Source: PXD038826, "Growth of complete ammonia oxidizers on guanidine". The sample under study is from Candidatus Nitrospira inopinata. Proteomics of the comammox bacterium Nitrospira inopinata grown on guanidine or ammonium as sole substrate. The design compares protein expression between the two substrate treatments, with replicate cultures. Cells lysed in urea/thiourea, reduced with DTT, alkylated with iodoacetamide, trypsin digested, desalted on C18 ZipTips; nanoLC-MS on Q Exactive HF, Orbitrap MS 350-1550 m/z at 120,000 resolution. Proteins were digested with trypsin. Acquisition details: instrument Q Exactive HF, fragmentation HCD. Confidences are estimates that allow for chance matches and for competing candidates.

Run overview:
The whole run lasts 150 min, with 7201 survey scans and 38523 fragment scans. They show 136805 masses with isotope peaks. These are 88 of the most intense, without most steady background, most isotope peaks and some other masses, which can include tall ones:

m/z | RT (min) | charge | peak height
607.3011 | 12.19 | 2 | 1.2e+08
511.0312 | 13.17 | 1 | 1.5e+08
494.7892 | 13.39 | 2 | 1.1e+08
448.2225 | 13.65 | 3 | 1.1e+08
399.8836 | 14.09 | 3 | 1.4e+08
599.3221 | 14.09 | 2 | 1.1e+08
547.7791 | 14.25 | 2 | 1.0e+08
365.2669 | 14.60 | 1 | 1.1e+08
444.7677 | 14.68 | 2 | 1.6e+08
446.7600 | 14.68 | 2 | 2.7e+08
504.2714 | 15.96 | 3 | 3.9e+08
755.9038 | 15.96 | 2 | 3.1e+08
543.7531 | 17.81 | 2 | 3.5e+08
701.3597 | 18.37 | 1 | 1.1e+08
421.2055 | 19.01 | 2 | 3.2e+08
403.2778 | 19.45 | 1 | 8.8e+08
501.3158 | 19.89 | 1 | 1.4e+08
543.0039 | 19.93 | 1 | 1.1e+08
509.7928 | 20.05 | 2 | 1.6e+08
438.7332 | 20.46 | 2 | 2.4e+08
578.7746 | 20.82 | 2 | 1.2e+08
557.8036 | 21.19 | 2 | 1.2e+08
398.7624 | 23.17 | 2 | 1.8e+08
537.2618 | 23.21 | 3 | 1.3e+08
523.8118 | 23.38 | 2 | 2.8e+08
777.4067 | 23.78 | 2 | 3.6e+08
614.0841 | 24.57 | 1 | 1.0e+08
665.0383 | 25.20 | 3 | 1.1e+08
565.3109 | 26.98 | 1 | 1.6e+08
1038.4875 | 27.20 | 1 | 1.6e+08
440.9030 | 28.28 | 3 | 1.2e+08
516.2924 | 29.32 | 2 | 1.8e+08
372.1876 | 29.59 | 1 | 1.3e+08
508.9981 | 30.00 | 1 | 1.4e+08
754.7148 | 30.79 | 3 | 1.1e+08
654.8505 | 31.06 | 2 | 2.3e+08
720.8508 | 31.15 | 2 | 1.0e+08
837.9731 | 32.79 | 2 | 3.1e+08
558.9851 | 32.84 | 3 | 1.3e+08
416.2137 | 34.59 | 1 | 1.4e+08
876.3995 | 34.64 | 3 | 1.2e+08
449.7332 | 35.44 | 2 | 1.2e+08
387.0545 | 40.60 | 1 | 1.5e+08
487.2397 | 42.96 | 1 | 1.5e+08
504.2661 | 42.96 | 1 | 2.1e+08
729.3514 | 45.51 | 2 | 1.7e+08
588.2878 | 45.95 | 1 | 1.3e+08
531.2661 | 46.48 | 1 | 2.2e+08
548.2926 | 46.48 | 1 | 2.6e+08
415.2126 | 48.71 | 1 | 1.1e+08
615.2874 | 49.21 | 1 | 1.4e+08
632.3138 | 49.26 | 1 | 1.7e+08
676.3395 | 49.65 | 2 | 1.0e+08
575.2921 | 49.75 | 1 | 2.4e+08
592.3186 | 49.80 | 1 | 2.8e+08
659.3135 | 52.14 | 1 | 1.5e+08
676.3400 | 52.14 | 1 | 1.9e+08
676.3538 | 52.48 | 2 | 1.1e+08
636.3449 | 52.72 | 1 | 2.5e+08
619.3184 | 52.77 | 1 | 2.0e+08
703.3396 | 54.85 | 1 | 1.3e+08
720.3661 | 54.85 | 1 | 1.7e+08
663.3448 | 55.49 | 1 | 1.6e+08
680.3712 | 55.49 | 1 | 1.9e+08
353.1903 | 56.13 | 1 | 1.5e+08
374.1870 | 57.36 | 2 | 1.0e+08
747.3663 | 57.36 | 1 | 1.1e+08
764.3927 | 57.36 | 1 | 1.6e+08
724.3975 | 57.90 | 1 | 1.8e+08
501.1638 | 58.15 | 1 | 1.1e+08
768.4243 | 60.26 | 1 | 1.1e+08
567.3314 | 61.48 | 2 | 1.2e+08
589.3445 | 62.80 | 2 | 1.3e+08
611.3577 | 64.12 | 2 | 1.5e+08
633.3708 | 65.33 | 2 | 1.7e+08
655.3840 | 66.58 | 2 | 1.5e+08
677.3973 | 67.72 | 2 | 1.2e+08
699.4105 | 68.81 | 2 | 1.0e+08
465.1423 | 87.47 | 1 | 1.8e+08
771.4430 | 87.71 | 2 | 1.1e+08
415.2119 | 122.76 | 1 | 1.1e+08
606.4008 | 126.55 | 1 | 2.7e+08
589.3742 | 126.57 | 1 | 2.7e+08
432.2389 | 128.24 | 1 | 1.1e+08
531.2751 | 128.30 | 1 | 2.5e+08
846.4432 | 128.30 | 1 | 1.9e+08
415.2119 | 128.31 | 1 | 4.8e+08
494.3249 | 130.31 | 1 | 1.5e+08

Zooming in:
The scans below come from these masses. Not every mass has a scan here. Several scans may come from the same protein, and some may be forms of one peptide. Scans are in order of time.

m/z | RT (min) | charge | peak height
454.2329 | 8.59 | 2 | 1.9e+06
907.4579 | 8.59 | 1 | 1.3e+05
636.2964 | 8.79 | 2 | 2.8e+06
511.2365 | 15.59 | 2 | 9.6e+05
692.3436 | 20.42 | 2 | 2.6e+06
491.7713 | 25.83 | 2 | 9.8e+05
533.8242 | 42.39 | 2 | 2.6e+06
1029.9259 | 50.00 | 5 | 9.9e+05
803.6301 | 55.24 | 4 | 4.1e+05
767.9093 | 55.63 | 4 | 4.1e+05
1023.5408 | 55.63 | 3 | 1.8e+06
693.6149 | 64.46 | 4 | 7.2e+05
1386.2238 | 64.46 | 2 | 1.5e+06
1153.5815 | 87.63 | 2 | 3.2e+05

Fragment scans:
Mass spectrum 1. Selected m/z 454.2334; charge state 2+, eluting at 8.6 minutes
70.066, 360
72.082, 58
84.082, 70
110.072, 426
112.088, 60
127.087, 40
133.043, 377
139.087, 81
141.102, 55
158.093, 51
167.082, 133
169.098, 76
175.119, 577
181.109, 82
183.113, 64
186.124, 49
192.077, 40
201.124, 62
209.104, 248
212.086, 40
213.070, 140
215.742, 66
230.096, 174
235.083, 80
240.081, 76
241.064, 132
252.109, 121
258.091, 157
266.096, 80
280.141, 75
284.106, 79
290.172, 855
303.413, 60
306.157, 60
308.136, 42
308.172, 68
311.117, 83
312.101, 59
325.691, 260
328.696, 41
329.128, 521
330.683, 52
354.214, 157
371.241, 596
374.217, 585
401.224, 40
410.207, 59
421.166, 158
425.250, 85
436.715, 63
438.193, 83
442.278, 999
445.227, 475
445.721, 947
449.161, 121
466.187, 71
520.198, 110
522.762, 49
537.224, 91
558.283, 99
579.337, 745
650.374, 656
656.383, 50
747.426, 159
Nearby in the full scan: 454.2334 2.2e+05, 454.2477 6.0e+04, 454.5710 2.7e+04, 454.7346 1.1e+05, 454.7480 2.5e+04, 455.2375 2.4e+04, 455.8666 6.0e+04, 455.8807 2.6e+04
Fragment ions: 175.119 -> y1 +R, 371.241 -> y3 +PV, 442.278 -> y4 +A, 579.337 -> y5 +H, 290.172 -> y5^2+, 650.374 -> y6 +A, 325.691 -> y6^2+, 747.426 -> y7 +P, 374.217 -> y7^2+, 258.091 -> b2 +C[Carbamidomethyl]P, 329.128 -> b3 +A, 466.187 -> b4 +H, 537.224 -> b5 +A, 158.093 -> y1-NH3, 354.214 -> y3-NH3, 425.250 -> y4-NH3, 240.081 -> b2-H2O, 311.117 -> b3-H2O, 133.043 -> a1, 230.096 -> a2, 438.193 -> a4, 445.227 -> precursor-H2O^2+, 445.721 -> precursor-NH3^2+, 141.102 -> int(PA-CO), 169.098 -> int(PA), 181.109 -> int(AH-CO), 209.104 -> int(AH), 280.141 -> int(AHA), 306.157 -> int(PAH), 70.066 -> P immonium, 72.082 -> V immonium, 110.072 -> H immonium, 112.088 -> R-NH3 immonium
Candidate: C[Carbamidomethyl]PAHAPVR
Confidence in the match: 99%
Source protein: Plastocyanin-like domain-containing protein (NITINOP_0723, A0A0S4KVS0, Candidatus Nitrospira)

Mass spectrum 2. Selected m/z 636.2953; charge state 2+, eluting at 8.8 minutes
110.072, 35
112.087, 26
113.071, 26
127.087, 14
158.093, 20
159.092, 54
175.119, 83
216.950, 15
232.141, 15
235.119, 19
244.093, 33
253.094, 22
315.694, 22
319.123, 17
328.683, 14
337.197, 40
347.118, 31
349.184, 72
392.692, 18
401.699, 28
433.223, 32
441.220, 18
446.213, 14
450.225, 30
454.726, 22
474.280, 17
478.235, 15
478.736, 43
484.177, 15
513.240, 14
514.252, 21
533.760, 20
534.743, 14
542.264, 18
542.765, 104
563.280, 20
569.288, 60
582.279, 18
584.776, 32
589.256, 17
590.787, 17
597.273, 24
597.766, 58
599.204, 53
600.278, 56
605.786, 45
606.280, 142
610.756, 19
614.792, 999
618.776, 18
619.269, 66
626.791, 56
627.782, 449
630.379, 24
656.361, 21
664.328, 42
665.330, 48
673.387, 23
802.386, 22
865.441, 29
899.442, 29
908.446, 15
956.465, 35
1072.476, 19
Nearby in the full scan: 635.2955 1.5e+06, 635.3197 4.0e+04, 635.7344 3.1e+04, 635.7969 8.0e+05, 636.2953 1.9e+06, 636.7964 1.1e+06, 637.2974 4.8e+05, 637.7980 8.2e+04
Fragment ions: 175.119 -> y1 +R, 232.141 -> y2 +G, 673.387 -> y5 +RNK[Carbamyl], 337.197 -> y5^2+, 347.118 -> b2 +WC[Carbamidomethyl], 484.177 -> b3 +H, 599.204 -> b4 +D, 158.093 -> y1-NH3, 656.361 -> y5-NH3, 328.683 -> y5-NH3^2+, 908.446 -> y7-NH3, 454.726 -> y7-NH3^2+, 534.743 -> y8-NH3^2+, 319.123 -> a2, 627.782 -> precursor-NH3^2+, 110.072 -> H immonium, 112.087 -> R-NH3 immonium, 159.092 -> W immonium
Candidate: WC[Carbamidomethyl]HDRNK[Carbamyl]GR
Confidence in the match: 50%
Source protein: Uncharacterized protein (NITINOP_1296, A0A0S4KR89, Candidatus Nitrospira), if the peptide is right

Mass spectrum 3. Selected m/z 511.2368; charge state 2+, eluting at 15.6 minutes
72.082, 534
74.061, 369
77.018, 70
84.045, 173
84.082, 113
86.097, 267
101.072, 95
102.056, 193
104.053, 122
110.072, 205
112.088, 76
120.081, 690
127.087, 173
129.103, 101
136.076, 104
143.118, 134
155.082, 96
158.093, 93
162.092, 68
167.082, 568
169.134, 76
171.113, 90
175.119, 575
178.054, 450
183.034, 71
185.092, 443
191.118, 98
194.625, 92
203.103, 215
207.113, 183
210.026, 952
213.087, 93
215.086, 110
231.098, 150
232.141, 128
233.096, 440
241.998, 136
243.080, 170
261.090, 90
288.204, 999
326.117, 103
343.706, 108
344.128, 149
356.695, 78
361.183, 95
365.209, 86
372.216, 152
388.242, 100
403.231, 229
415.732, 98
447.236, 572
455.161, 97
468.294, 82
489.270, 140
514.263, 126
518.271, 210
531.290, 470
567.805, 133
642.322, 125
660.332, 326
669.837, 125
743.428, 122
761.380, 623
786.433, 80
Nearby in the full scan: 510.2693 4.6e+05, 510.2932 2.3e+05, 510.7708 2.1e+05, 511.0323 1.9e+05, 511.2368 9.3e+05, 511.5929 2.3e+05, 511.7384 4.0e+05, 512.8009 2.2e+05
Fragment ions: 175.119 -> y1 +R, 288.204 -> y2 +L, 403.231 -> y3 +D, 531.290 -> y4 +Q, 660.332 -> y5 +E, 761.380 -> y6 +T, 261.090 -> b2 +EM, 158.093 -> y1-NH3, 514.263 -> y4-NH3, 642.322 -> y5-H2O, 243.080 -> b2-H2O, 344.128 -> b3-H2O, 102.056 -> a1, 233.096 -> a2, 74.061 -> T immonium, 84.045 -> E-H2O immonium, 86.097 -> L/I immonium, 101.072 -> Q immonium, 104.053 -> M immonium, 112.088 -> R-NH3 immonium
Candidate: EMTEQDLR
Confidence in the match: 99%
Source protein: Putative cytochrome c (NITINOP_1624, A0A0S4KQG3, Candidatus Nitrospira)

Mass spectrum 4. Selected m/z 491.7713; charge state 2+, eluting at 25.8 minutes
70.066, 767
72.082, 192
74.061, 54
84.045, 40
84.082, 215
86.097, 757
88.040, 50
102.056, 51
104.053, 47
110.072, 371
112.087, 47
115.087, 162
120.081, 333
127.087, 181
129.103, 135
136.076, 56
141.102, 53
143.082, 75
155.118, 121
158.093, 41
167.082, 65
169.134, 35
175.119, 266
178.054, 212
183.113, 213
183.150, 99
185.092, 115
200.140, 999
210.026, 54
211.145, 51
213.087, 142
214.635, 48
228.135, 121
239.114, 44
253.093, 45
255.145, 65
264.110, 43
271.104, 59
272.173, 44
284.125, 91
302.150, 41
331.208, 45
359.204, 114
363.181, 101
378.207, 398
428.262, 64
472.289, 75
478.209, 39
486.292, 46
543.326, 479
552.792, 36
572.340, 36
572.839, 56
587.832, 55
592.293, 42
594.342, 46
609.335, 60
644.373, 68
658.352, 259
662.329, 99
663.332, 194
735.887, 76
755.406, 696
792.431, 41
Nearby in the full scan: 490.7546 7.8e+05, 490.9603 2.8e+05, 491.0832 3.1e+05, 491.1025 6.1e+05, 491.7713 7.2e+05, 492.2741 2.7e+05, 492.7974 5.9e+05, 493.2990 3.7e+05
Fragment ions: 175.119 -> y1 +R, 272.173 -> y2 +P, 359.204 -> y3 +S, 472.289 -> y4 +L, 543.326 -> y5 +A, 658.352 -> y6 +D, 755.406 -> y7 +P, 378.207 -> y7^2+, 228.135 -> b2 +NL, 158.093 -> y1-NH3, 255.145 -> y2-NH3, 200.140 -> a2, 167.082 -> int(SP-H2O), 183.150 -> int(LP-CO), 185.092 -> int(SP), 211.145 -> int(LP), 213.087 -> int(PD), 284.125 -> int(PDA), 70.066 -> P immonium, 86.097 -> L/I immonium, 88.040 -> D immonium, 112.087 -> R-NH3 immonium
Candidate: NLPDALSPR
Confidence in the match: 99%
Source protein: branched-chain-amino-acid transaminase (ilvE, A0A0S4KT51, Candidatus Nitrospira)

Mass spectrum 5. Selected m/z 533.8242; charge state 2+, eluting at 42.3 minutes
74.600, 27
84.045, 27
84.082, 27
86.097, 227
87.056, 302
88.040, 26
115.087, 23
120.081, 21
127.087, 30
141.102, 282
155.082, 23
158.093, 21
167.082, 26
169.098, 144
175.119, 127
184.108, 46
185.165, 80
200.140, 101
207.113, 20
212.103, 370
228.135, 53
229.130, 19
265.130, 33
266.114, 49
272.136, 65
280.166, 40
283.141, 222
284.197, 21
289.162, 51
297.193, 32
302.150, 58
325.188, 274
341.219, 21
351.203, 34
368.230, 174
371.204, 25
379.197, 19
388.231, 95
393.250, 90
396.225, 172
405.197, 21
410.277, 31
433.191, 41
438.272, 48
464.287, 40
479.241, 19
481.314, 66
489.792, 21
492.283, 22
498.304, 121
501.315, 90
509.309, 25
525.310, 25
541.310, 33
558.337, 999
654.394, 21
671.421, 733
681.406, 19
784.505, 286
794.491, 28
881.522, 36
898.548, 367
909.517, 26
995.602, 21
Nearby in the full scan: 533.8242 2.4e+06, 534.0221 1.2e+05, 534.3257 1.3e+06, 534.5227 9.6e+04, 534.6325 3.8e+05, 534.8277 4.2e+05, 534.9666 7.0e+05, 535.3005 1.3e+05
Fragment ions: 175.119 -> y1 +R, 289.162 -> y2 +N, 388.231 -> y3 +V, 501.315 -> y4 +L, 558.337 -> y5 +G, 671.421 -> y6 +L, 784.505 -> y7 +L, 898.548 -> y8 +N, 995.602 -> y9 +P, 498.304 -> y9^2+, 169.098 -> b2 +AP, 283.141 -> b3 +N, 396.225 -> b4 +L, 509.309 -> b5 +L, 158.093 -> y1-NH3, 272.136 -> y2-NH3, 371.204 -> y3-NH3, 541.310 -> y5-NH3, 654.394 -> y6-NH3, 881.522 -> y8-NH3, 489.792 -> y9-NH3^2+, 265.130 -> b3-H2O, 266.114 -> b3-NH3, 379.197 -> b4-NH3, 492.283 -> b5-NH3, 141.102 -> a2, 368.230 -> a4, 481.314 -> a5, 525.310 -> precursor-NH3^2+, 184.108 -> int(PN-CO), 200.140 -> int(NL-CO), 212.103 -> int(PN), 228.135 -> int(NL), 284.197 -> int(LLG), 325.188 -> int(PNL), 341.219 -> int(NLL), 438.272 -> int(PNLL), 86.097 -> L/I immonium, 87.056 -> N immonium
Candidate: APNLLGLVNR
Confidence in the match: 99%
Source protein: Cytochrome c domain-containing protein (NITINOP_3337, A0A0S4KW09, Candidatus Nitrospira)

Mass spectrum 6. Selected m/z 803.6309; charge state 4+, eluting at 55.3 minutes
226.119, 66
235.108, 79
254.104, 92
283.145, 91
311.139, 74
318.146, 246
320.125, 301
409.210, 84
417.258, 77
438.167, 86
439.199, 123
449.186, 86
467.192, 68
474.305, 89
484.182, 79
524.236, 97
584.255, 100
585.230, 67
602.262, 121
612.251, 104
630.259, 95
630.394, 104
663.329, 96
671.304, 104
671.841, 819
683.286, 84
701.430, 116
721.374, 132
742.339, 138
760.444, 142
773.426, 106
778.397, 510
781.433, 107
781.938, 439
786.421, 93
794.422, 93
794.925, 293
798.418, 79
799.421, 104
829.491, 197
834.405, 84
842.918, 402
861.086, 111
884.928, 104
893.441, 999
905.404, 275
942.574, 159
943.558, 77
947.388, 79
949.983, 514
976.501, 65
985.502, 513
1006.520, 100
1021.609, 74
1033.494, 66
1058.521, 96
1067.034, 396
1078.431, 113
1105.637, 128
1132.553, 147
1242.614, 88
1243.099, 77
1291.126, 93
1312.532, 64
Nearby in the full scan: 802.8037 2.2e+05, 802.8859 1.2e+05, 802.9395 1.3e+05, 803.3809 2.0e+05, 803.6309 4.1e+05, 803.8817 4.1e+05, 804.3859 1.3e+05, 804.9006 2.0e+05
Fragment ions: 417.258 -> y3 +KNR, 671.841 -> y11^2+, 721.374 -> y12^2+ +V, 778.397 -> y13^2+ +N, 842.918 -> y14^2+ +E, 893.441 -> y15^2+ +T, 949.983 -> y16^2+ +L, 985.502 -> y17^2+ +A, 1067.034 -> y18^2+ +Y, 1132.553 -> y19^2+ +M, 1291.126 -> y22^2+ +PGY, 861.086 -> y22^3+, 320.125 -> b3 +FGD, 467.192 -> b4 +F, 630.259 -> b5 +Y, 947.388 -> b8 +PGY, 1078.431 -> b9 +M, 1312.532 -> b11 +YA, 663.329 -> y11-NH3^2+, 834.405 -> y14-NH3^2+, 884.928 -> y15-NH3^2+, 976.501 -> y17-H2O^2+, 1058.521 -> y18-NH3^2+, 449.186 -> b4-H2O, 612.251 -> b5-H2O, 439.199 -> a4, 602.262 -> a5, 235.108 -> int(YA), 283.145 -> int(FY-CO), 311.139 -> int(FY), 318.146 -> int(YPG), 683.286 -> int(PGYMYA)
Candidate: FGDFYPGYMYALTENVPGVREEEEKNR as its M+1 isotope
Confidence in the match: 99%
Source protein: Plastocyanin-like domain-containing protein (NITINOP_0723, A0A0S4KVS0, Candidatus Nitrospira)

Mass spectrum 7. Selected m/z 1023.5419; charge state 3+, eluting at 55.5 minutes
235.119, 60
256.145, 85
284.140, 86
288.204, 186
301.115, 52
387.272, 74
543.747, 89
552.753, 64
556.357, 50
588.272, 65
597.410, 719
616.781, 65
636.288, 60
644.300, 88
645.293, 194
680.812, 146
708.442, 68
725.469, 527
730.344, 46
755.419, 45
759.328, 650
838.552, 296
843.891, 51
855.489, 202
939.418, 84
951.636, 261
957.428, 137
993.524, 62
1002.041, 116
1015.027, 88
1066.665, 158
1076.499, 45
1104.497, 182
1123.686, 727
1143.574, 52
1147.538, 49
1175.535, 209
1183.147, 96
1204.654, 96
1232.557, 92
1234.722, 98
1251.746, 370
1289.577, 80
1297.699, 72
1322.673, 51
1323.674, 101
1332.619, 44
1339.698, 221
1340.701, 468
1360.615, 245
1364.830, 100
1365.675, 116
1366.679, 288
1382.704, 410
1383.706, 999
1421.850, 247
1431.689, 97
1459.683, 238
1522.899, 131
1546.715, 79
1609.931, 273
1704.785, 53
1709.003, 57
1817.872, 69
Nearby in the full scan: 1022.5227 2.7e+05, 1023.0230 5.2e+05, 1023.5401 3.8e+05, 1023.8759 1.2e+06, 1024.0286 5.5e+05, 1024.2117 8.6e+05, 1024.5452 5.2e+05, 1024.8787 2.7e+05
Fragment ions: 288.204 -> y2 +IR, 387.272 -> y3 +V, 597.410 -> y5 +PL, 725.469 -> y6 +Q, 838.552 -> y7 +I, 951.636 -> y8 +L, 1066.665 -> y9 +D, 1123.686 -> y10 +G, 1251.746 -> y11 +Q, 1364.830 -> y12 +L, 1421.850 -> y13 +G, 1522.899 -> y14 +T, 1609.931 -> y15 +S, 1709.003 -> y16 +V, 644.300 -> b6, 759.328 -> b7 +D, 957.428 -> b9 +PT, 1104.497 -> b10 +F, 552.753 -> b10^2+, 1175.535 -> b11 +A, 588.272 -> b11^2+, 1232.557 -> b12 +G, 616.781 -> b12^2+, 1289.577 -> b13 +G, 645.293 -> b13^2+, 1360.615 -> b14 +A, 680.812 -> b14^2+, 1459.683 -> b15 +V, 730.344 -> b15^2+, 1546.715 -> b16 +S, 1704.785 -> b18 +TG, 1817.872 -> b19 +L, 708.442 -> y6-NH3, 1234.722 -> y11-NH3, 1204.654 -> y24-NH3^2+, 939.418 -> b9-H2O, 543.747 -> b10-H2O^2+, 636.288 -> b13-H2O^2+, 843.891 -> b18-H2O^2+, 1382.704 -> b28-NH3^2+, 1076.499 -> a10, 1147.538 -> a11, 1332.619 -> a14, 1431.689 -> a15, 301.115 -> int(QGD)
Candidate: AARESEDPTFAGGAVSTGLQGDLIQPLVIR
Confidence in the match: 99%
Source protein: Plastocyanin-like domain-containing protein (NITINOP_0723, A0A0S4KVS0, Candidatus Nitrospira)

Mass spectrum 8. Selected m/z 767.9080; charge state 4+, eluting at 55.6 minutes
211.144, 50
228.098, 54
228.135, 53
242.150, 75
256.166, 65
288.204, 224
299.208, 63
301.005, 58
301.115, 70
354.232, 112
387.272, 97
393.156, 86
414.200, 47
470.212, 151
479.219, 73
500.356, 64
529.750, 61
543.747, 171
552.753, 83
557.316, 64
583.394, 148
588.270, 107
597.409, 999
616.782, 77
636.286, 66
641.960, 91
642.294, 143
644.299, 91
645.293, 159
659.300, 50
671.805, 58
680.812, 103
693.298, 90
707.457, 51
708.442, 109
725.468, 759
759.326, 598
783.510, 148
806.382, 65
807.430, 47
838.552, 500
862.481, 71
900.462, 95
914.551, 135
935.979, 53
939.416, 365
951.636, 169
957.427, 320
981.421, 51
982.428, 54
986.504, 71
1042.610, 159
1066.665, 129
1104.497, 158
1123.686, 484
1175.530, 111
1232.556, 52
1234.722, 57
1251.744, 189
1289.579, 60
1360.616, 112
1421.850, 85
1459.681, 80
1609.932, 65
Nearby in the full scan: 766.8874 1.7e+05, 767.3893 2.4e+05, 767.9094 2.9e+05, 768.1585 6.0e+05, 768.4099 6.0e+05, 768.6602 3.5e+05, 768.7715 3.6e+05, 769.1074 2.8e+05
Same neutral mass as scan 7, in a different charge state and at about the same time. Recurring here: scan 7's y6, y7, y8, y9, y10, y11, y13 and y15.
Fragment ions: 288.204 -> y2 +IR, 387.272 -> y3 +V, 500.356 -> y4 +L, 597.409 -> y5 +P, 299.208 -> y5^2+, 725.468 -> y6 +Q, 838.552 -> y7 +I, 951.636 -> y8 +L, 1066.665 -> y9 +D, 1123.686 -> y10 +G, 1251.744 -> y11 +Q, 1421.850 -> y13 +GL, 1609.932 -> y15 +ST, 644.299 -> b6, 759.326 -> b7 +D, 957.427 -> b9 +PT, 479.219 -> b9^2+, 1104.497 -> b10 +F, 552.753 -> b10^2+, 1175.530 -> b11 +A, 588.270 -> b11^2+, 1232.556 -> b12 +G, 616.782 -> b12^2+, 1289.579 -> b13 +G, 645.293 -> b13^2+, 1360.616 -> b14 +A, 680.812 -> b14^2+, 1459.681 -> b15 +V, 708.442 -> y6-NH3, 1234.722 -> y11-NH3, 939.416 -> b9-H2O, 470.212 -> b9-H2O^2+, 543.747 -> b10-H2O^2+, 636.286 -> b13-H2O^2+, 671.805 -> b14-H2O^2+, 211.144 -> int(PL), 228.135 -> int(GAV), 242.150 -> int(LQ), 301.115 -> int(QGD), 414.200 -> int(LQGD)
Candidate: AARESEDPTFAGGAVSTGLQGDLIQPLVIR
Confidence in the match: 99%
Source protein: Plastocyanin-like domain-containing protein (NITINOP_0723, A0A0S4KVS0, Candidatus Nitrospira)

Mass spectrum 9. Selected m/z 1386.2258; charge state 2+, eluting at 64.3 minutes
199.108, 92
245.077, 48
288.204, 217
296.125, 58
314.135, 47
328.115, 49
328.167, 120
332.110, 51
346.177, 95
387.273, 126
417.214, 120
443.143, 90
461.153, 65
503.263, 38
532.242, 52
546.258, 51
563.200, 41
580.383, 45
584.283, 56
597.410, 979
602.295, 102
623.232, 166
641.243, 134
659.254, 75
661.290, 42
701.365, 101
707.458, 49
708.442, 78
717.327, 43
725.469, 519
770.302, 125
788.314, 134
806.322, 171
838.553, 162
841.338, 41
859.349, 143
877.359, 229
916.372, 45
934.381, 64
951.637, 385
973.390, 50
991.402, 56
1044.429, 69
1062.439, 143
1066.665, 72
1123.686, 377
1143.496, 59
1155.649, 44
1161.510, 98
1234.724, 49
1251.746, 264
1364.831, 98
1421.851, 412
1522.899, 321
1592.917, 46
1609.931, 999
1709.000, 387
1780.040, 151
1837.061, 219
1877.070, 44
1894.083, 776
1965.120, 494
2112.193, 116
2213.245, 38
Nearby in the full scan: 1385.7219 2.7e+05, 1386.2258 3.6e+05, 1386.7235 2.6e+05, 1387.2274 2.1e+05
Fragment ions: 288.204 -> y2 +IR, 387.273 -> y3 +V, 597.410 -> y5 +PL, 725.469 -> y6 +Q, 838.553 -> y7 +I, 951.637 -> y8 +L, 1066.665 -> y9 +D, 1123.686 -> y10 +G, 1251.746 -> y11 +Q, 1364.831 -> y12 +L, 1421.851 -> y13 +G, 1522.899 -> y14 +T, 1609.931 -> y15 +S, 1709.000 -> y16 +V, 1780.040 -> y17 +A, 1837.061 -> y18 +G, 1894.083 -> y19 +G, 1965.120 -> y20 +A, 2112.193 -> y21 +F, 2213.245 -> y22 +T, 1155.649 -> y23^2+ +P, 461.153 -> b4, 659.254 -> b6 +PT, 806.322 -> b7 +F, 877.359 -> b8 +A, 934.381 -> b9 +G, 991.402 -> b10 +G, 1062.439 -> b11 +A, 1161.510 -> b12 +V, 580.383 -> y5-NH3, 708.442 -> y6-NH3, 1234.724 -> y11-NH3, 1592.917 -> y15-NH3, 1877.070 -> y19-NH3, 328.115 -> b3-H2O, 443.143 -> b4-H2O, 641.243 -> b6-H2O, 788.314 -> b7-H2O, 859.349 -> b8-H2O, 916.372 -> b9-H2O, 973.390 -> b10-H2O, 1044.429 -> b11-H2O, 1143.496 -> b12-H2O, 199.108 -> int(PT), 245.077 -> int(ED), 296.125 -> int(DPT-H2O), 314.135 -> int(DPT), 328.167 -> int(PTF-H2O), 332.110 -> int(SED), 346.177 -> int(PTF), 417.214 -> int(PTFA)
Candidate: ESEDPTFAGGAVSTGLQGDLIQPLVIR as its M+1 isotope
Confidence in the match: 99%
Source protein: Plastocyanin-like domain-containing protein (NITINOP_0723, A0A0S4KVS0, Candidatus Nitrospira)

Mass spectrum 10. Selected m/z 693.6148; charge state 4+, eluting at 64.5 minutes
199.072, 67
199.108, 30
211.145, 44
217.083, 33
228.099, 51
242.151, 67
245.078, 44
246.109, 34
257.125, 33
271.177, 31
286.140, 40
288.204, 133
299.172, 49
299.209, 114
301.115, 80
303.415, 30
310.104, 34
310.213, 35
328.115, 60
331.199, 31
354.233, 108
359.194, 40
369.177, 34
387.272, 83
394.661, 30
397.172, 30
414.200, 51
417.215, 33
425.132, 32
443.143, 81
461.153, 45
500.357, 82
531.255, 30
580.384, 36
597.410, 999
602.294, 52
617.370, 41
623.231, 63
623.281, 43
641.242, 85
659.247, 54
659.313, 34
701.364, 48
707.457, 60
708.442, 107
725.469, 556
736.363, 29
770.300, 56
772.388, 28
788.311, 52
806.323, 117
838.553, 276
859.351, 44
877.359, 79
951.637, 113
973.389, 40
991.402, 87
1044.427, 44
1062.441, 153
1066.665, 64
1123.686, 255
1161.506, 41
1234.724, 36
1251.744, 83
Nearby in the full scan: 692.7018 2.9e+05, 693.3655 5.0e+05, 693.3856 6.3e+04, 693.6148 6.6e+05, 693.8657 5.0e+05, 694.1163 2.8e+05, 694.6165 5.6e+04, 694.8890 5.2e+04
Fragment ions: 288.204 -> y2 +IR, 387.272 -> y3 +V, 500.357 -> y4 +L, 597.410 -> y5 +P, 299.209 -> y5^2+, 725.469 -> y6 +Q, 838.553 -> y7 +I, 951.637 -> y8 +L, 1066.665 -> y9 +D, 1123.686 -> y10 +G, 1251.744 -> y11 +Q, 217.083 -> b2 +ES, 461.153 -> b4 +ED, 659.247 -> b6 +PT, 806.323 -> b7 +F, 877.359 -> b8 +A, 991.402 -> b10 +GG, 1062.441 -> b11 +A, 1161.506 -> b12 +V, 271.177 -> y2-NH3, 580.384 -> y5-NH3, 708.442 -> y6-NH3, 1234.724 -> y11-NH3, 617.370 -> y11-H2O^2+, 199.072 -> b2-H2O, 328.115 -> b3-H2O, 443.143 -> b4-H2O, 641.242 -> b6-H2O, 788.311 -> b7-H2O, 859.351 -> b8-H2O, 973.389 -> b10-H2O, 1044.427 -> b11-H2O, 199.108 -> int(PT), 211.145 -> int(PL), 228.099 -> int(STG-H2O), 242.151 -> int(LQ), 245.078 -> int(ED), 246.109 -> int(STG), 257.125 -> int(AGGA), 286.140 -> int(GDL), 299.172 -> int(GLQ), 301.115 -> int(QGD), 310.213 -> int(PLV), 359.194 -> int(AVST), 414.200 -> int(LQGD), 417.215 -> int(PTFA), 531.255 -> int(PTFAGG)
Candidate: ESEDPTFAGGAVSTGLQGDLIQPLVIR as its M+1 isotope
Confidence in the match: 99%
Source protein: Plastocyanin-like domain-containing protein (NITINOP_0723, A0A0S4KVS0, Candidatus Nitrospira)

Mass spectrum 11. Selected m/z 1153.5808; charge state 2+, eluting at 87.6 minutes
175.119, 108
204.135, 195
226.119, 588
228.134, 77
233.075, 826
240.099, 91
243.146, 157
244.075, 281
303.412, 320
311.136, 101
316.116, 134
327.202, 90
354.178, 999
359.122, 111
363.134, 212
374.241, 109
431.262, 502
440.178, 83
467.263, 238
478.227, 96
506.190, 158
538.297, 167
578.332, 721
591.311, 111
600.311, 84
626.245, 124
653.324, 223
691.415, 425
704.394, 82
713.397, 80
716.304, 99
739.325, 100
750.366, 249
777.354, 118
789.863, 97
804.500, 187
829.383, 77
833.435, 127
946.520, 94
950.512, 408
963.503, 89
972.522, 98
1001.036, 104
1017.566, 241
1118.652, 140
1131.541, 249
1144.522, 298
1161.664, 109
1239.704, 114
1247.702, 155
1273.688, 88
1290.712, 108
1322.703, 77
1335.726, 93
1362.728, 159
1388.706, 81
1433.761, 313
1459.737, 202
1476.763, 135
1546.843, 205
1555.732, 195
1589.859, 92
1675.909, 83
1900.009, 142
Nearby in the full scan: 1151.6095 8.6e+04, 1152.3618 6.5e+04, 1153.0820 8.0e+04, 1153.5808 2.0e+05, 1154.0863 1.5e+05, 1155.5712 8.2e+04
Fragment ions: 204.135 -> y2 +GK, 374.241 -> y4 +GI, 431.262 -> y5 +G, 578.332 -> y6 +F, 691.415 -> y7 +I, 804.500 -> y8 +I, 1118.652 -> y11 +GEK, 1247.702 -> y12 +E, 1362.728 -> y13 +D, 1433.761 -> y14 +A, 1546.843 -> y15 +L, 1900.009 -> y18 +PQQ, 950.512 -> y18^2+, 1001.036 -> y19^2+ +T, 228.134 -> int(GGI), 316.116 -> int(ADE), 354.178 -> int(PQQ), 467.263 -> int(PQQL), 538.297 -> int(PQQLA), 653.324 -> int(PQQLAD)
Candidate: SSMTPQQLADEGEKIIFGGIGK
Confidence in the match: 90%
Source protein: Cytochrome c domain-containing protein (NITINOP_3337, A0A0S4KW09, Candidatus Nitrospira)

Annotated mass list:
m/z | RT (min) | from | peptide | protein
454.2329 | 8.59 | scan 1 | C[Carbamidomethyl]PAHAPVR | Plastocyanin-like domain-containing protein (A0A0S4KVS0)
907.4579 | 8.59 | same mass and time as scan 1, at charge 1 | C[Carbamidomethyl]PAHAPVR | Plastocyanin-like domain-containing protein (A0A0S4KVS0)
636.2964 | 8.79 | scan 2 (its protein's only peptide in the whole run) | WC[Carbamidomethyl]HDRNK[Carbamyl]GR (uncertain) | Uncharacterized protein (A0A0S4KR89), if the peptide is right (rests on one peptide)
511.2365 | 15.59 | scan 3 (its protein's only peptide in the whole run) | EMTEQDLR | Putative cytochrome c (A0A0S4KQG3) (rests on one peptide)
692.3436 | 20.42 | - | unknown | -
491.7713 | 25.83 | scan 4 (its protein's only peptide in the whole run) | NLPDALSPR | ilvE (rests on one peptide)
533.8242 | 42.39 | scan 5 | APNLLGLVNR | Cytochrome c domain-containing protein (A0A0S4KW09)
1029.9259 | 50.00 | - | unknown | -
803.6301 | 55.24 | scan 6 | FGDFYPGYMYALTENVPGVREEEEKNR as its M+1 isotope | Plastocyanin-like domain-containing protein (A0A0S4KVS0)
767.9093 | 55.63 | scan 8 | AARESEDPTFAGGAVSTGLQGDLIQPLVIR | Plastocyanin-like domain-containing protein (A0A0S4KVS0)
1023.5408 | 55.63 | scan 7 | AARESEDPTFAGGAVSTGLQGDLIQPLVIR | Plastocyanin-like domain-containing protein (A0A0S4KVS0)
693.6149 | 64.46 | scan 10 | ESEDPTFAGGAVSTGLQGDLIQPLVIR as its M+1 isotope | Plastocyanin-like domain-containing protein (A0A0S4KVS0)
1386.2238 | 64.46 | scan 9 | ESEDPTFAGGAVSTGLQGDLIQPLVIR as its M+1 isotope | Plastocyanin-like domain-containing protein (A0A0S4KVS0)
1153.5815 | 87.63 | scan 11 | SSMTPQQLADEGEKIIFGGIGK | Cytochrome c domain-containing protein (A0A0S4KW09)

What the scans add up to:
- Scans 1, 6, 7, 8, 9 and 10: 4 peptides of Plastocyanin-like domain-containing protein (NITINOP_0723, A0A0S4KVS0, Candidatus Nitrospira). These scans cover residues 105-112 and 128-184 of its 1577 residues.
- Scans 5 and 11: 2 peptides of Cytochrome c domain-containing protein (NITINOP_3337, A0A0S4KW09, Candidatus Nitrospira). These scans cover residues 133-154 and 181-190 of its 436 residues.